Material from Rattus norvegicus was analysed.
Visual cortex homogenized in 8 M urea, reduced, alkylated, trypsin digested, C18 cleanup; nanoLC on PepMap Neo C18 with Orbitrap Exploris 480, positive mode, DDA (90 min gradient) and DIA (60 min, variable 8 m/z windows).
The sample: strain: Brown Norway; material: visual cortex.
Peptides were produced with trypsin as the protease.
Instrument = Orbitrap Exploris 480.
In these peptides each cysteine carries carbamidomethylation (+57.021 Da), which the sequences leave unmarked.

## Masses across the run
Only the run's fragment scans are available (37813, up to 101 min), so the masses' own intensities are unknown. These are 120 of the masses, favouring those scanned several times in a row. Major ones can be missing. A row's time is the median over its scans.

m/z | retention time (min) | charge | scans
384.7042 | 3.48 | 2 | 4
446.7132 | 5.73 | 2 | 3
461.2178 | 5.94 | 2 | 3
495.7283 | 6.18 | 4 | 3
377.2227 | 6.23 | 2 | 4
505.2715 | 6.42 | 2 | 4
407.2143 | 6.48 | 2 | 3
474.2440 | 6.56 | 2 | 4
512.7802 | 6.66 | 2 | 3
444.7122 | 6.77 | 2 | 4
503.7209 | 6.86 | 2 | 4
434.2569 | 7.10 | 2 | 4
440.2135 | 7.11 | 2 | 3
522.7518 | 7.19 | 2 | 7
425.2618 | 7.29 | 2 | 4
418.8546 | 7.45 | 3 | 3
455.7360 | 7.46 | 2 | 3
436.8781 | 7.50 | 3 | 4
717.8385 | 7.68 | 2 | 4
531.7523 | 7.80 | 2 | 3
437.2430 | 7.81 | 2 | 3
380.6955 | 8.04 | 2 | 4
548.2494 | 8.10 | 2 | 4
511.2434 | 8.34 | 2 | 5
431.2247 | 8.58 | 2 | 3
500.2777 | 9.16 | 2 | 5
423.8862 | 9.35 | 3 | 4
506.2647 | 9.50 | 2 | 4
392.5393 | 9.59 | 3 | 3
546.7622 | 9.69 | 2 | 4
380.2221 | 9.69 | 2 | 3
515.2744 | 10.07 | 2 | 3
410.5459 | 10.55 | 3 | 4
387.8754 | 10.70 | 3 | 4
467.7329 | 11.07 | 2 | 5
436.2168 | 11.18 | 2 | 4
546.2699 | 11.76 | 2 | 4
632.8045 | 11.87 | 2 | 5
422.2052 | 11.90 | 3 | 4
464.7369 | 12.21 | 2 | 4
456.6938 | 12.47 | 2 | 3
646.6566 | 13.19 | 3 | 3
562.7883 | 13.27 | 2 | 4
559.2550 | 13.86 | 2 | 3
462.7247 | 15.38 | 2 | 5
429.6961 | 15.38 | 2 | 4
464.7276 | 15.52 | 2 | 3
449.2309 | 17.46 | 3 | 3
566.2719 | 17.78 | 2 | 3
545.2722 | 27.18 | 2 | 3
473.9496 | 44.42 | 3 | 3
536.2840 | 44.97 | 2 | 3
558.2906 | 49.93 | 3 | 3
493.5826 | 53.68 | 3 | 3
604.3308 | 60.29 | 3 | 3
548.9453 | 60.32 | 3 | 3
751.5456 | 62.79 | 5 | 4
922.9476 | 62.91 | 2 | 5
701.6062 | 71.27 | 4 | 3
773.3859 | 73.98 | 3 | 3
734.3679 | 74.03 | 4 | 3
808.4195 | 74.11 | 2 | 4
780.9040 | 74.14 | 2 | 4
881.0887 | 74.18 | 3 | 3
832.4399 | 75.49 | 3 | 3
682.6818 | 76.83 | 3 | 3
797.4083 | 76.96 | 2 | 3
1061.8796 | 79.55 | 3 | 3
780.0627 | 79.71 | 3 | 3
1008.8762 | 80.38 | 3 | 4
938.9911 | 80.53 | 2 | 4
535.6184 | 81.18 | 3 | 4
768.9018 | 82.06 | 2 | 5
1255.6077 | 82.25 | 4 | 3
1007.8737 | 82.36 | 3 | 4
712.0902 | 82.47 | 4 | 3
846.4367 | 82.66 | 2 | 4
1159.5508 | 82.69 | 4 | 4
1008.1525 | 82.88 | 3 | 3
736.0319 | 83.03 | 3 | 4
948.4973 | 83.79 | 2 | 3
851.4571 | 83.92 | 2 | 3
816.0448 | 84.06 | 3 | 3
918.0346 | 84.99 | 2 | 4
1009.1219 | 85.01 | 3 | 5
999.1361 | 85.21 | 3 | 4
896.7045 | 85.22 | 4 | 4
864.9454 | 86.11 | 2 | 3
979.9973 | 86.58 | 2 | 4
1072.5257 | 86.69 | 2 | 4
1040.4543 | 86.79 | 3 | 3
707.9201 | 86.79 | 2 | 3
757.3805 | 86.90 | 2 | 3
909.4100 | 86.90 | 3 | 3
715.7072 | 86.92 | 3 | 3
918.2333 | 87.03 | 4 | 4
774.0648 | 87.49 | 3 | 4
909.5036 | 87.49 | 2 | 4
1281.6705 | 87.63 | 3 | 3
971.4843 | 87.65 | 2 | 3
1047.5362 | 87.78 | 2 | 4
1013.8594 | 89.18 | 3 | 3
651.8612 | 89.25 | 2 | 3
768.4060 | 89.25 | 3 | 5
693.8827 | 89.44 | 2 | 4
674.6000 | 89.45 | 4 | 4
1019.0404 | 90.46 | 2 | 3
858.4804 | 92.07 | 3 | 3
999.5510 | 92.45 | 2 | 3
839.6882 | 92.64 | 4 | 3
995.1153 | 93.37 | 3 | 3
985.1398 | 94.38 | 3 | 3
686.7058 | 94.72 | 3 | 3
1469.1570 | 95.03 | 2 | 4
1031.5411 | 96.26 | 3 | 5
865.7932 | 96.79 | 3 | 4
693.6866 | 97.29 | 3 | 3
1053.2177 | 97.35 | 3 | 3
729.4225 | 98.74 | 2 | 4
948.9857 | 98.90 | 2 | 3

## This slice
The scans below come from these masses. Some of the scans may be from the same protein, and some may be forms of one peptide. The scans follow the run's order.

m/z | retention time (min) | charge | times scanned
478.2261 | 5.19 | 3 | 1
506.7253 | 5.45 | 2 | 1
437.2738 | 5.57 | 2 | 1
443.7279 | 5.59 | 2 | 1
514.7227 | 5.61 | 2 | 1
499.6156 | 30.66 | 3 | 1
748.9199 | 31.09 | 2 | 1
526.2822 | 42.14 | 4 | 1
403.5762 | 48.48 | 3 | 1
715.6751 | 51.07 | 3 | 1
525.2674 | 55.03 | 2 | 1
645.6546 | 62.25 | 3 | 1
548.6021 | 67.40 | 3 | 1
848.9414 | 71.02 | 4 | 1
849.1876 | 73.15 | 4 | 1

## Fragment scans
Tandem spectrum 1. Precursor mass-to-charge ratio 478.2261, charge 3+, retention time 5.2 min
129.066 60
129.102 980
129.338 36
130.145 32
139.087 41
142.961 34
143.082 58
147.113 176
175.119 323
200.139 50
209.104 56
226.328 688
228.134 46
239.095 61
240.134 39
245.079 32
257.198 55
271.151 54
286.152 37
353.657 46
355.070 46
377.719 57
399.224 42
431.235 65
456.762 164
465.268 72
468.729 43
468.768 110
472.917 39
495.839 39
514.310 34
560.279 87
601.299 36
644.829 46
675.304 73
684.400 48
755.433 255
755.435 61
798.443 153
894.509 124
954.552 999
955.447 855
Peak labels:
b2^2 129.102
y1 175.119
y4 560.279
y5 675.304
y3 431.235
b2 257.198
y2-17 286.152
Candidate sequences: {"KKDQEEDEQQR": "secure"}

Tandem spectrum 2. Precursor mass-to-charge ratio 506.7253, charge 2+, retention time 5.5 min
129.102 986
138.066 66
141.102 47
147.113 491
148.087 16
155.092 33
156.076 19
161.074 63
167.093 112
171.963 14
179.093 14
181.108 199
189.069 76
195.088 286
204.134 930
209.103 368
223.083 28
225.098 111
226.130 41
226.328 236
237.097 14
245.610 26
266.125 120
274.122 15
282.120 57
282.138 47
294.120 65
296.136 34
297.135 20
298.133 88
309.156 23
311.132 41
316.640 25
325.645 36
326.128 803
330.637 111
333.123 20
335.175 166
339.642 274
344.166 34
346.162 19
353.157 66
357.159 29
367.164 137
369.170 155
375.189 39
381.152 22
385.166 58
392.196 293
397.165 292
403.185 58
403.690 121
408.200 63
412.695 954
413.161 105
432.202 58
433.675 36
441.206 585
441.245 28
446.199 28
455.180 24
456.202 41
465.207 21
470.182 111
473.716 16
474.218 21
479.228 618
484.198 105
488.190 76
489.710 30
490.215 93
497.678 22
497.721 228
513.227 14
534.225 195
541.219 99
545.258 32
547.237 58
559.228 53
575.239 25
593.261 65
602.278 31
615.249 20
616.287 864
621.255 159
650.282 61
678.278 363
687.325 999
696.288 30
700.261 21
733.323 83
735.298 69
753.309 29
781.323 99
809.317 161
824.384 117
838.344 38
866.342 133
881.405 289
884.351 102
Peak labels:
y7 687.325
y1-18 129.102
y8^2 412.695
y2 204.134
y6 616.287
b3 326.128
y5 479.228
y9^2 441.206
y1 147.113
internal HA 209.103
b7 678.278
y4 392.196
b4 397.165
y9 881.405
internal GH 195.088
b7^2 339.642
p-18^2 497.721
internal HA-28 181.108
b5 534.225
y3 335.175
b8 809.317
b6 621.255
a4 369.170
b9 866.342
y8-18^2 403.690
internal GHA 266.125
y8 824.384
internal GH-28 167.093
internal HS 225.098
b7-18^2 330.637
internal HSGM 413.161
a8 781.323
a3 298.133
b2 189.069
internal AHSG 353.157
a6 593.261
a2 161.074
a7 650.282
internal GHAH 403.185
y9-18^2 432.202
internal HSG 282.120
b6^2 311.132
a9 838.344
b9^2 433.675
y7^2 344.166
internal AHS 296.136
internal SGMG 333.123
internal HAH 346.162
Candidate sequences: {"MGHAHSGMGK": "secure"}

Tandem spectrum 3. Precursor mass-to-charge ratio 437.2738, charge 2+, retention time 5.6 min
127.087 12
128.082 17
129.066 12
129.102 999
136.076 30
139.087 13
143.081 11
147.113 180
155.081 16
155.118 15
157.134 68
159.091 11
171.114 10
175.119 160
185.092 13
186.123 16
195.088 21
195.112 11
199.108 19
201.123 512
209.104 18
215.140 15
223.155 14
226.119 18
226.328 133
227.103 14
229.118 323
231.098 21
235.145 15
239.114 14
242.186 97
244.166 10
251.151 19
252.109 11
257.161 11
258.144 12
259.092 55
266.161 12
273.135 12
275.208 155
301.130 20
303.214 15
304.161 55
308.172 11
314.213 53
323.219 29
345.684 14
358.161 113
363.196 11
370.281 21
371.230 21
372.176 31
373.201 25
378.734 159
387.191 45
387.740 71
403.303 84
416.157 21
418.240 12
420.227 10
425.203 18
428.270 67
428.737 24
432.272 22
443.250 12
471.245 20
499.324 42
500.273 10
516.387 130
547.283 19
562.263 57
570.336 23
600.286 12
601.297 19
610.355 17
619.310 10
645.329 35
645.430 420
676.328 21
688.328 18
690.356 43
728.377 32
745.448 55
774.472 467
Peak labels:
y1-18 129.102
a2 201.123
y6 774.472
y5 645.430
b2 229.118
y1 147.113
y6-18^2 378.734
y2 275.208
y4 516.387
b3 358.161
internal LK 242.186
y3 403.303
y6^2 387.740
p-18^2 428.270
internal EE 259.092
y5-18^2 314.213
internal ELKK 499.324
internal EEL 372.176
y5^2 323.219
internal EE-28 231.098
internal ELK 371.230
internal LKK 370.281
b4 471.245
a4 443.250
internal EELK 500.273
Candidate sequences: {"VEELKKK": "secure"}

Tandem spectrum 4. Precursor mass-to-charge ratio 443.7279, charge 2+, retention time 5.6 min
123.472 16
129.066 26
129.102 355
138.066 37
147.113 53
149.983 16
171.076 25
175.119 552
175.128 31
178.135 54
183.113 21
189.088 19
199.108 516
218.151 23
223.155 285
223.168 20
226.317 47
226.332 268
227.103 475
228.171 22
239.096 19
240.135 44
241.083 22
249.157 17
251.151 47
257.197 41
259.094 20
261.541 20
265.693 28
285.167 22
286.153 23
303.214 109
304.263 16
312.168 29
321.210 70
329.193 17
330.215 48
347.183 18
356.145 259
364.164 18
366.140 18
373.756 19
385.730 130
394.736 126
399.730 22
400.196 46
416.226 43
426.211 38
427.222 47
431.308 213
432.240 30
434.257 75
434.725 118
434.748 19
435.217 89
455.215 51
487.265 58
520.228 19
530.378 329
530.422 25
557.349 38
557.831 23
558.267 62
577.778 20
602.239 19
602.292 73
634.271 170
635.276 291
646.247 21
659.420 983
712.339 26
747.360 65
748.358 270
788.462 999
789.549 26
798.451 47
Peak labels:
y1 175.119
p-18^2 434.725
p-17^2 435.217
y6 602.292
b5 558.267
y5 487.265
b3 400.196
y4 416.226
y3-17 312.168
b7 712.339
b2 285.167
y3 329.193
Candidate sequences: {"QRDASPGR": "probable"}

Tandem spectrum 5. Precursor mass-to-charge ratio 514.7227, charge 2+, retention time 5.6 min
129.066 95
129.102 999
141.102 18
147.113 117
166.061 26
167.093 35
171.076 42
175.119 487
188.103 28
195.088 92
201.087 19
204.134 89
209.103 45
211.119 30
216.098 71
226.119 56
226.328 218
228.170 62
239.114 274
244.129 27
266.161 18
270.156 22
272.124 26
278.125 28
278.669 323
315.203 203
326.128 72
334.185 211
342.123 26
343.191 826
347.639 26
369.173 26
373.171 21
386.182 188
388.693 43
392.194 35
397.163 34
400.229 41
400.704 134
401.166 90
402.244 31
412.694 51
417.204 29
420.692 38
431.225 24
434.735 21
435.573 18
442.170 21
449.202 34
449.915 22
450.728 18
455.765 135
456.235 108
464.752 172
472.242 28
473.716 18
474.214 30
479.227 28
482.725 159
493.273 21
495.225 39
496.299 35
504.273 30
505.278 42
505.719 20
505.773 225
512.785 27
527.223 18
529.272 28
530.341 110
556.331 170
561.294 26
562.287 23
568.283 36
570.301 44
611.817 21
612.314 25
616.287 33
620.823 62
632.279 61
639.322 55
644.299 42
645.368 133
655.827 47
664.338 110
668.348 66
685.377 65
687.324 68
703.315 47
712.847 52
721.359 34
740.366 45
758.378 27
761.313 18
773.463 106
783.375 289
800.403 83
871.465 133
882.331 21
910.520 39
Compared with scan 2, this peptide measures about 15.99 Da heavier. Recurring here: scan 2's b3, b4, y1 and y2. Shifted by that mass, divided by the ion's charge: scan 2's b9 to 882.331, y5 to 495.225, y6 to 632.279, y7 to 703.315, y8^2 to 420.692.
Peak labels:
y1-18 129.102
y5-18^2 239.114
p-64^2 482.725
y1 147.113
y2 204.134
b3 326.128
y6 632.279
y7-64 639.322
y7 703.315
y8-64^2 388.693
y5 495.225
y8^2 420.692
y6-64 568.283
y9^2 449.202
b4 397.163
y9-64^2 417.204
y5-64 431.225
b9 882.331
p-18^2 505.719
b8-64 761.313
Candidate sequences: {"MGHAHSGM[Oxidation]GK": "favoured", "M[Oxidation]GHAHSGMGK": "outside chance"}
These differ only in where the modification sits.

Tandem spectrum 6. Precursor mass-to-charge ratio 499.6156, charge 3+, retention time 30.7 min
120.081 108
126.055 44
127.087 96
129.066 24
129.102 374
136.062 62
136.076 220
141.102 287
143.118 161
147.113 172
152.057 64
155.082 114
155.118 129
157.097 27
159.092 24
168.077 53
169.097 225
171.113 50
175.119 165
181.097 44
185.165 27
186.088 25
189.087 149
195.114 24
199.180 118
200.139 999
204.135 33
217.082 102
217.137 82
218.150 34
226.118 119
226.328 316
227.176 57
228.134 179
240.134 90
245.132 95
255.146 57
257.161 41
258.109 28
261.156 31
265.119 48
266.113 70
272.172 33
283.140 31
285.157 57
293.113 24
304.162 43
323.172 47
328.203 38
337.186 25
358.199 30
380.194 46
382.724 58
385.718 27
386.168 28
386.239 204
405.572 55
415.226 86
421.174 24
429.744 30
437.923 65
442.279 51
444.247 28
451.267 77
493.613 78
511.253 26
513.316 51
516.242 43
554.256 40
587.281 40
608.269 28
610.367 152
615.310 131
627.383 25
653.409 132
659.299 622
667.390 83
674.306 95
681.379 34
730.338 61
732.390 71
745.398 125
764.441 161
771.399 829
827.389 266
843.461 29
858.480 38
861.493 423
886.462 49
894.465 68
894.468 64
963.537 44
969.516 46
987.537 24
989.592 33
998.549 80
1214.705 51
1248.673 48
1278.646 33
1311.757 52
Peak labels:
y9 861.493
y1 175.119
y8 764.441
y6 610.367
y7 667.390
p-18^3 493.613
b3-17 266.113
y13^3 437.923
y8^2 382.724
a3 255.146
y12^3 405.572
b2-18 168.077
y13 1311.757
y5 513.316
y12 1214.705
y4 442.279
b4 380.194
y5^2 257.161
y10 989.592
b3 283.140
b7-18^2 358.199
b2 186.088
Candidate sequences: {"QGPPQKPPGPAGPIR": "probable"}
Probable second peptide in the scan: NIGVDNPAAK (2+, m/z 499.77): y1 147.113, y2 218.150, b2 228.134, b3 285.157, y4 386.239, y6 615.310, y8 771.399

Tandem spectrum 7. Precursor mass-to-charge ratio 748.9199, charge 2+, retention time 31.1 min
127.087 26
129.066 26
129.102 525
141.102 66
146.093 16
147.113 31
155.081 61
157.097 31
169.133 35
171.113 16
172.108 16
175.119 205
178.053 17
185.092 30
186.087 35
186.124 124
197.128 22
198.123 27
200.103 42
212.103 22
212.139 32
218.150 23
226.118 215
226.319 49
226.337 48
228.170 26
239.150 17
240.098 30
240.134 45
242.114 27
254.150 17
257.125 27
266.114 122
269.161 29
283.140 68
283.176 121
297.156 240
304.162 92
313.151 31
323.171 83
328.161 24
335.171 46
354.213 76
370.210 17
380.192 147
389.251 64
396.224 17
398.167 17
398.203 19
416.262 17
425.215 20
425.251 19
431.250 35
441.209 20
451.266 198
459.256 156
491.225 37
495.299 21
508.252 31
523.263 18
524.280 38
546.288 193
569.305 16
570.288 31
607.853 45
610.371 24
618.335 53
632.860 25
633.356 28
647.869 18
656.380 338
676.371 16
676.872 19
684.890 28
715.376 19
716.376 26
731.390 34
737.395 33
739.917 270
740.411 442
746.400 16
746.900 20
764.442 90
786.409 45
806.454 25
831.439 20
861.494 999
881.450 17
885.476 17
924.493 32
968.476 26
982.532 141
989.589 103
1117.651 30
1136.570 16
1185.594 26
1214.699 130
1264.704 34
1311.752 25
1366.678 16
Same neutral mass as scan 6, in a different charge state and at about the same time. Recurring here: scan 6's b4, y1, y6, y8, y9, y10, y12 and y13.
Peak labels:
y9 861.494
p-17^2 740.411
y13^2 656.380
p-18^2 739.917
internal PQ 226.118
y1 175.119
internal PPQK 451.266
b4 380.192
y12 1214.699
b3-17 266.114
y10 989.589
y8 764.442
internal PPQ 323.171
internal PQK 354.213
b3 283.140
internal GP 155.081
b6-18 618.335
y12^2 607.853
b5-17 491.225
b2 186.087
y9^2 431.250
b5 508.252
y11 1117.651
y14^2 684.890
internal PQ-28 198.123
b7-17 716.376
internal GP-28 127.087
internal AG 129.066
y13 1311.752
y6 610.371
y10^2 495.299
y14-17^2 13C 676.872
y4-17 425.251
y13-17^2 647.869
y14-17^2 676.371
Candidate sequences: {"QGPPQKPPGPAGPIR": "secure"}
Probable second peptide in the scan: VKPQAPGTGKPSQQSPAQTPAQQASPGKPVAQQPGSAK (5+, m/z 747.80): y1 147.113, y2 218.150, b2 228.170, y5 459.256, y7 715.376, y8 786.409, y9 885.476, y10 982.532, y13 1264.704

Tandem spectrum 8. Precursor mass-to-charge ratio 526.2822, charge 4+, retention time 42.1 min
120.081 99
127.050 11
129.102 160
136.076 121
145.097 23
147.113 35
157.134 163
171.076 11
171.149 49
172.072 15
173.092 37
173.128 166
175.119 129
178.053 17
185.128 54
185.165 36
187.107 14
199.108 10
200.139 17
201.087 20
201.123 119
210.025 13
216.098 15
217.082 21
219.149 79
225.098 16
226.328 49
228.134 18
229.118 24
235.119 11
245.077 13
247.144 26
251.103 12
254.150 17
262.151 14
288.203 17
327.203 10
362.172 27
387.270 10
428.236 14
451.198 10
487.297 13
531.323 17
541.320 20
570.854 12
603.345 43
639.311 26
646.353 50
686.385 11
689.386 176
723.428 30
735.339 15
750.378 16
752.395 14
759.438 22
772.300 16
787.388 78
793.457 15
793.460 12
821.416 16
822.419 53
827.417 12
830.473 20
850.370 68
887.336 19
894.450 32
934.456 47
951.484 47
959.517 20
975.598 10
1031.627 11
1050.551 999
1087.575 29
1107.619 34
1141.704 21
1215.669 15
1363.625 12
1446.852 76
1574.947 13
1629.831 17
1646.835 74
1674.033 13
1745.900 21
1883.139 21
Peak labels:
a2 157.134
y1 175.119
y14 1646.835
b2 185.128
y5 646.353
y9 1087.575
y6 759.438
y15 1745.900
y8 959.517
y7 830.473
y4 531.323
y10 1215.669
Candidate sequences: {"AIATVSENTKQEAIDEVKR": "secure"}

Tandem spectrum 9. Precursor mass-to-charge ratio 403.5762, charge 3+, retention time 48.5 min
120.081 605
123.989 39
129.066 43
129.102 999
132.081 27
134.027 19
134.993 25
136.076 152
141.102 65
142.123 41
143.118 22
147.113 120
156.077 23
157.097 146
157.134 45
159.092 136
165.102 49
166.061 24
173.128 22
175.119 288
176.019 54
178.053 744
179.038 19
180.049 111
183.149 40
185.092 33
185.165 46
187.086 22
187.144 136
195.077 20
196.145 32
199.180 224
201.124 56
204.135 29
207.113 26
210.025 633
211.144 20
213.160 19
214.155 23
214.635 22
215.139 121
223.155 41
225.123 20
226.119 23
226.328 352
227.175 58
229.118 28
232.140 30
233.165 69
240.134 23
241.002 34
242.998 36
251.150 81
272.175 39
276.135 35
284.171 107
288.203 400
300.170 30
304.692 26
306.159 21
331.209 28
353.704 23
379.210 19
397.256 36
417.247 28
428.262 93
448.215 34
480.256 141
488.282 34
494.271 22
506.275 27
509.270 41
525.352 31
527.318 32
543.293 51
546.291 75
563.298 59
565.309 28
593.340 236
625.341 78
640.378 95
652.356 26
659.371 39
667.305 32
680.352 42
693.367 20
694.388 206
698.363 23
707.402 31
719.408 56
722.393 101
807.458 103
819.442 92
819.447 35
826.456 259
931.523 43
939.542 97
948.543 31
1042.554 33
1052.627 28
Peak labels:
a2 129.102
y6 826.456
b2 157.097
immonium W 159.092
y1 147.113
y2 284.171
y7 939.542
y5 640.378
internal LWDK 543.293
y3 397.256
y4 525.352
y8 1052.627
internal DKIH 494.271
Candidate sequences: {"GVLLWDKIHK": "secure"}

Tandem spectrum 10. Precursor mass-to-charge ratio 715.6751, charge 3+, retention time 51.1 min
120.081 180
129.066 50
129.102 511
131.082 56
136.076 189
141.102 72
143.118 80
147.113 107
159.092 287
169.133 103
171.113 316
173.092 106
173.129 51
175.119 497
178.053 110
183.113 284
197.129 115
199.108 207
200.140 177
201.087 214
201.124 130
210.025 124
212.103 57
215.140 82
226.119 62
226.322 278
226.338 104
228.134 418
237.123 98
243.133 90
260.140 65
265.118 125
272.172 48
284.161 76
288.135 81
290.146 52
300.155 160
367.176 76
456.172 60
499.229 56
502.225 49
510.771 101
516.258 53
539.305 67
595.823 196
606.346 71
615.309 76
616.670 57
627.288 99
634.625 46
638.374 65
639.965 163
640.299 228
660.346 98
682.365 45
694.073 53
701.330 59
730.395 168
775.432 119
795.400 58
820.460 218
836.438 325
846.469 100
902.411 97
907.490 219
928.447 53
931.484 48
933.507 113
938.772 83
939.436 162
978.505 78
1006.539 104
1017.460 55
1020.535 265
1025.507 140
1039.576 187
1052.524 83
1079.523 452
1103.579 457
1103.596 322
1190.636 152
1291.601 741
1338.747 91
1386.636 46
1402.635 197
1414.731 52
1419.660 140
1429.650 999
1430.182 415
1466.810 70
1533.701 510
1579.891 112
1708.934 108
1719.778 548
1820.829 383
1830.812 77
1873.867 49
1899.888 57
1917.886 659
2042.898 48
Peak labels:
y11 1291.601
y16 1917.886
y14 1719.778
y13 1533.701
y1 175.119
y9 1079.523
b2 228.134
y15 1820.829
y7 836.438
immonium W 159.092
y16^3 13C 640.299
y12-17 1402.635
immonium F 120.081
a2 200.140
y16^3 639.965
y12 1419.660
internal PTWNQ 627.288
y15-17^2 902.411
y5 606.346
internal PDQD 456.172
y12-18^2 701.330
y16-18 1899.888
internal NPTW 499.229
Candidate sequences: {"LNPTWNQPDQDTEAGFRR": "secure"}

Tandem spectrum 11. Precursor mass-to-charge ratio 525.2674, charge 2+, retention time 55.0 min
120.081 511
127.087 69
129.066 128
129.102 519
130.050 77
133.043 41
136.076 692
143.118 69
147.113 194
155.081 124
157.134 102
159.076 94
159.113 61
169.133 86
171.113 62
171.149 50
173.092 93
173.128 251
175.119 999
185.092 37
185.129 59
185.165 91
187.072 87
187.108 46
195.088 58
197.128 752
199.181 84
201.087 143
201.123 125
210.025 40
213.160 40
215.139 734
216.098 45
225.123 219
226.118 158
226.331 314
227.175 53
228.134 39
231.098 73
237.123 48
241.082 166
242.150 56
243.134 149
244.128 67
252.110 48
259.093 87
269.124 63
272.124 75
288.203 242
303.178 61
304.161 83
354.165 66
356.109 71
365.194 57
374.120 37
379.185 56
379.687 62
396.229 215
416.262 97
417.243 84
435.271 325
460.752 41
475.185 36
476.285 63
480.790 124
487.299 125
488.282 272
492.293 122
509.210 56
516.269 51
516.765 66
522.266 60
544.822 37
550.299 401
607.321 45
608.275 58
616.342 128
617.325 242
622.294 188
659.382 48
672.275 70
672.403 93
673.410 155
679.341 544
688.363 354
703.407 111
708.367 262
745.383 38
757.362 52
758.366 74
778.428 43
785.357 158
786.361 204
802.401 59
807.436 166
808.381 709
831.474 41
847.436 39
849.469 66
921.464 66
Peak labels:
y1 175.119
y5 679.341
immonium F 120.081
y4 550.299
y3 435.271
y2 288.203
b2-17 241.082
y7 921.464
b3-17 354.165
Candidate sequences: {"QELEDFLR": "favoured", "QLEEDFLR": "outside chance"}
These differ by one swap of neighbours.
Probable second peptide in the scan: IGGHGGEYGEEALQR (3+, m/z 524.92): b2 171.113, b3 228.134, y2 303.178, b4 365.194, y3 416.262, y4 487.299, b7 608.275, y5 616.342, y6 745.383, y7 802.401

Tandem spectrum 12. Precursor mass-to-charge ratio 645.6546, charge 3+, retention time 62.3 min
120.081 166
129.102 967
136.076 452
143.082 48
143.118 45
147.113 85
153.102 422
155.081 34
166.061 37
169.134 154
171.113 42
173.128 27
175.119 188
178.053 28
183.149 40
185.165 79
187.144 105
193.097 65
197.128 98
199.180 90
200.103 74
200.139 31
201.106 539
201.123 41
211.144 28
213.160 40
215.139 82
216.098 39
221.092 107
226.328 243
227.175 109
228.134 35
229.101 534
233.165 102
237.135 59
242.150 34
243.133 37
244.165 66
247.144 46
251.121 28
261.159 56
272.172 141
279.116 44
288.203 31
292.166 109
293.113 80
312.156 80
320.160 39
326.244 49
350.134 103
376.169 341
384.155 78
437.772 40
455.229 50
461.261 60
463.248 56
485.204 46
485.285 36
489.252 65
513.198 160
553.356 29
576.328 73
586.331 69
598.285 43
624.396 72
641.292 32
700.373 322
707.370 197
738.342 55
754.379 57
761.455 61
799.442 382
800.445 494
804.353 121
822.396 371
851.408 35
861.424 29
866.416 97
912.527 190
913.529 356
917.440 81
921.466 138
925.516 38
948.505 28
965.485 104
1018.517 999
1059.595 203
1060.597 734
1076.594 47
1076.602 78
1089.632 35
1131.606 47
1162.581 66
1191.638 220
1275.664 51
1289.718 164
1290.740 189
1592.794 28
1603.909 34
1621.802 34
Peak labels:
y8 1018.517
immonium Y 136.076
y6 822.396
y5 707.370
y1 175.119
internal YGYE 513.198
y7 921.466
b6 804.353
b2 292.166
internal GYE 350.134
b7 917.440
internal PVD 312.156
internal YGY 384.155
y4 576.328
y3 463.248
b3 455.229
y9 1131.606
Candidate sequences: {"YKYGYEIPVDMLCKR": "secure"}

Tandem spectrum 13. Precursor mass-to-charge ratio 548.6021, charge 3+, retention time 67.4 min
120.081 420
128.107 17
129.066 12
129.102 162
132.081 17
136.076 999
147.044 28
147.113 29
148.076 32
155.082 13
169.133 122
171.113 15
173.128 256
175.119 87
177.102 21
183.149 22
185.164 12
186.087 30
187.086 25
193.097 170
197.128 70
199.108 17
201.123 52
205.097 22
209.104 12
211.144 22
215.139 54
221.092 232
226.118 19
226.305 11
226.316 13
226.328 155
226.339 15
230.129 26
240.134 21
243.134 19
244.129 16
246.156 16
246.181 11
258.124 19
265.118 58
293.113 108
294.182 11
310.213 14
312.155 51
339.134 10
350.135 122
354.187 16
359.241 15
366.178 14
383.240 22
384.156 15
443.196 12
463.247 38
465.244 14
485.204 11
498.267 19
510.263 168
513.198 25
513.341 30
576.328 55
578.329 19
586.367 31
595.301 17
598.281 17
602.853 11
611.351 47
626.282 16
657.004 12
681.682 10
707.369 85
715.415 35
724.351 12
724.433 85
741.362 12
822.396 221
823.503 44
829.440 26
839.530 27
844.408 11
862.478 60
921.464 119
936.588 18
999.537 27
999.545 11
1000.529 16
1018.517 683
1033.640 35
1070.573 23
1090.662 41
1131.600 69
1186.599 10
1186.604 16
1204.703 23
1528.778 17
Compared with scan 12, the neutral mass is about 291.16 Da lighter. Shared peaks include that scan's y1, y3, y4, y5, y7, y8 and y9. Shifted by that mass: that scan's b6 to 513.198 (b4 here), b7 to 626.282 (b5 here).
Peak labels:
immonium Y 136.076
y8 1018.517
b2 221.092
b7 822.396
a2 193.097
internal PV-28 169.133
internal GYE 350.135
y7 921.464
internal YE 293.113
y1 175.119
y5 707.369
internal PV 197.128
y9 1131.600
internal YE-28 265.118
y4 576.328
internal EI-28 215.139
internal PVD 312.155
y3 463.247
b4 513.198
internal IP-28 183.149
internal IP 211.144
internal EI 243.134
b5 626.282
y5^2 354.187
b3 384.156
internal IPV 310.213
internal PVDM 443.196
a4 485.204
Candidate sequences: {"YGYEIPVDMLCKR": "secure"}
Probable second peptide in the scan: FGQAEKTELDAHFENLLAR (4+, m/z 548.03): b2 205.097, y2 246.156, y3 359.241, y5 586.367, y7 862.478, y8 999.537, y9 1070.573, y13 1528.778

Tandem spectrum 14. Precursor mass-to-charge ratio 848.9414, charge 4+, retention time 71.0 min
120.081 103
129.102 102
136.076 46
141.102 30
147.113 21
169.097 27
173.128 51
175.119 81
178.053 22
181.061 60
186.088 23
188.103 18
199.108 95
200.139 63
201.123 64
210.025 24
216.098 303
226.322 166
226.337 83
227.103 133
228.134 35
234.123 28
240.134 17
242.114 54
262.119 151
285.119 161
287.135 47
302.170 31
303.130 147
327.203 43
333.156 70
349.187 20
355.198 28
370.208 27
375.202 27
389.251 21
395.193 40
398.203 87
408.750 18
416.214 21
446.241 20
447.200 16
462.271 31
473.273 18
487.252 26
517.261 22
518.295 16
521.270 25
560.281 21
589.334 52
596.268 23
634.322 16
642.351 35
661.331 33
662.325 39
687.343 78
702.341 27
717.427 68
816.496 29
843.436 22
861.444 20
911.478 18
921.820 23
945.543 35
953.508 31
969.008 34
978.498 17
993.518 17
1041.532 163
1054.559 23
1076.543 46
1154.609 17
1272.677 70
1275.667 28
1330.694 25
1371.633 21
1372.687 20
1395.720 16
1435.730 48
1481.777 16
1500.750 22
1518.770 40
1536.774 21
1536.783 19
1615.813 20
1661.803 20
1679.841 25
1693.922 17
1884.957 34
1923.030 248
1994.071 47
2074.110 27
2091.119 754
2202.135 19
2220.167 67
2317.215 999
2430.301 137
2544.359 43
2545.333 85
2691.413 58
Peak labels:
y21 2317.215
y19 2091.119
b2 216.098
y17 1923.030
b3-18 285.119
internal FN 262.119
b3 303.130
y22 2430.301
internal PE 227.103
immonium F 120.081
internal PE-28 199.108
b4-18 398.203
y1 175.119
y23^2 1272.677
internal NAF 333.156
y6 717.427
y20 2220.167
internal SL 201.123
internal KA 200.139
y24 2691.413
y5 589.334
internal SL-28 173.128
internal TNA 287.135
y18 1994.071
b10 1076.543
y23 2544.359
internal PEPA 395.193
y8 945.543
internal NL 228.134
internal SLT 302.170
y17-17^2 953.508
internal PA-28 141.102
y7 816.496
internal FN-28 234.123
y11 1275.667
b7 702.341
y19-17 2074.110
internal PA 169.097
internal FNL 375.202
internal NA 186.088
b5 517.261
b4 416.214
y3 389.251
internal AFNL 446.241
y20-18 2202.135
y7^2 408.750
y8^2 473.273
a2 188.103
y4 518.295
internal NAFN 447.200
Candidate sequences: {"SQSLTNAFNLPEPAPPRPSLSQDEVKAETIR": "secure"}

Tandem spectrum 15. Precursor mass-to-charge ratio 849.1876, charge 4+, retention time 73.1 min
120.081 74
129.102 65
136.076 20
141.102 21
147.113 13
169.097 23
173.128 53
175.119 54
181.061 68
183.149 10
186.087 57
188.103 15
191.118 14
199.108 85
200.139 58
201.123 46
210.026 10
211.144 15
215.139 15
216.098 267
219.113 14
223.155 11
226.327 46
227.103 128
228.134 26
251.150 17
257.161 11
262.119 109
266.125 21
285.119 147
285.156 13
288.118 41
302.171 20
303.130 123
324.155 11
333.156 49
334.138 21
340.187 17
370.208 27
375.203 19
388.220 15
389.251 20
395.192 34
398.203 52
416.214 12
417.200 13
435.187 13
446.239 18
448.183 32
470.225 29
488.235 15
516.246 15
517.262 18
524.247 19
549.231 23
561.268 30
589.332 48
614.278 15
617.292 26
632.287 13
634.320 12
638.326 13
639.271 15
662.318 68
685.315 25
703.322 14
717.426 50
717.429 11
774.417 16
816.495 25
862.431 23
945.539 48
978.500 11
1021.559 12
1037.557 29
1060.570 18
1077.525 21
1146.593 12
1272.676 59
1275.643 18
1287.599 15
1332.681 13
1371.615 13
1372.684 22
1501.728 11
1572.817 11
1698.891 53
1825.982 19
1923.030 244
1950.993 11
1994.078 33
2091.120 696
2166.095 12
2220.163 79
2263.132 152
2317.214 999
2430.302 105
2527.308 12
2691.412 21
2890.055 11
Compared with scan 14, this peptide measures about 0.98 Da heavier. Recurring here: scan 14's y17, y18, y19, y20, y21, y22, y23^2 and y24. Moved by the same mass: scan 14's b7 to 703.322, b10 to 1077.525.
Peak labels:
y21 2317.214
y19 2091.120
b2 216.098
y17 1923.030
b3-18 285.119
internal PE 227.103
b3 303.130
internal FN 262.119
y22 2430.302
internal PE-28 199.108
y20 2220.163
immonium F 120.081
y23^2 1272.676
internal KA 200.139
y1 175.119
internal SL-28 173.128
b4-18 398.203
y6 717.426
internal AFN 333.156
y5 589.332
y8 945.539
internal SL 201.123
internal TN[Deamidated]A 288.118
internal PEPA 395.192
y18 1994.078
internal N[Deamidated]AFN 448.183
y19-17^2 1037.557
internal NL 228.134
b7-18 685.315
y7 816.495
internal PA 169.097
internal N[Deamidated]AF 334.138
y24 2691.412
internal PA-28 141.102
b10 1077.525
internal SLT 302.171
y3 389.251
internal FNL 375.203
y16 1825.982
y11 1275.643
internal AFNL 446.239
y9 1060.570
b5 517.262
internal LPE 340.187
a4 388.220
internal LT 215.139
internal LP 211.144
a2 188.103
b6-18 614.278
internal AF 219.113
b7 703.322
internal AF-28 191.118
internal SLTN[Deamidated] 417.200
y11^2 638.326
internal TN[Deamidated]AF 435.187
b6 632.287
b4 416.214
y23-17 2527.308
y14 1572.817
internal PEP 324.155
internal LP-28 183.149
Candidate sequences: {"SQSLTN[Deamidated]AFNLPEPAPPRPSLSQDEVKAETIR": "secure"}

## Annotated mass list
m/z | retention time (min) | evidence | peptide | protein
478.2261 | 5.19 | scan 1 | KKDQEEDEQQR | Rabep1
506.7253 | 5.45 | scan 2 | MGHAHSGMGK | Syn1
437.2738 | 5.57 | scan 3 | VEELKKK | Rabep1 (or a close relative)
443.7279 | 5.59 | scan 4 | QRDASPGR | Syn1
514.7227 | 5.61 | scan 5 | MGHAHSGM[Oxidation]GK (site uncertain) | Syn1
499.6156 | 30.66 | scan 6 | QGPPQKPPGPAGPIR | Syn1
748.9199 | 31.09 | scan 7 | QGPPQKPPGPAGPIR | Syn1
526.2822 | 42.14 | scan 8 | AIATVSENTKQEAIDEVKR | Rabep1
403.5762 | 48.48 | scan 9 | GVLLWDKIHK | Nt5dc3
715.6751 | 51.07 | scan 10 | LNPTWNQPDQDTEAGFRR | Myg1
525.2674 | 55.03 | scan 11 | QELEDFLR (uncertain) | Rabep1, if the peptide is right
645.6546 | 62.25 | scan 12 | YKYGYEIPVDMLCKR | Psma6
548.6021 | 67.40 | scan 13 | YGYEIPVDMLCKR | Psma6
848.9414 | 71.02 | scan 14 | SQSLTNAFNLPEPAPPRPSLSQDEVKAETIR | Syn1
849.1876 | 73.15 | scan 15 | SQSLTN[Deamidated]AFNLPEPAPPRPSLSQDEVKAETIR | Syn1

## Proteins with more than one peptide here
- Scans 1, 3 and 8: 3 peptides of Rab GTPase-binding effector protein 1 (Rabep1, O35550). These scans cover residues 90-108 and 313-328 of its 862 residues. 1 of the peptides could also come from a close relative. Scan 11 may belong here too.
- Scans 2, 4, 5, 6, 7, 14 and 15: 4 peptides of Synapsin-1 (Syn1, P09951). These scans cover residues 270-279, 421-428, 586-600 and 662-692 of its 704 residues.
- Scans 12 and 13: 2 peptides of Proteasome subunit alpha type-6 (Psma6, P60901). These scans cover residues 103-117 of its 246 residues.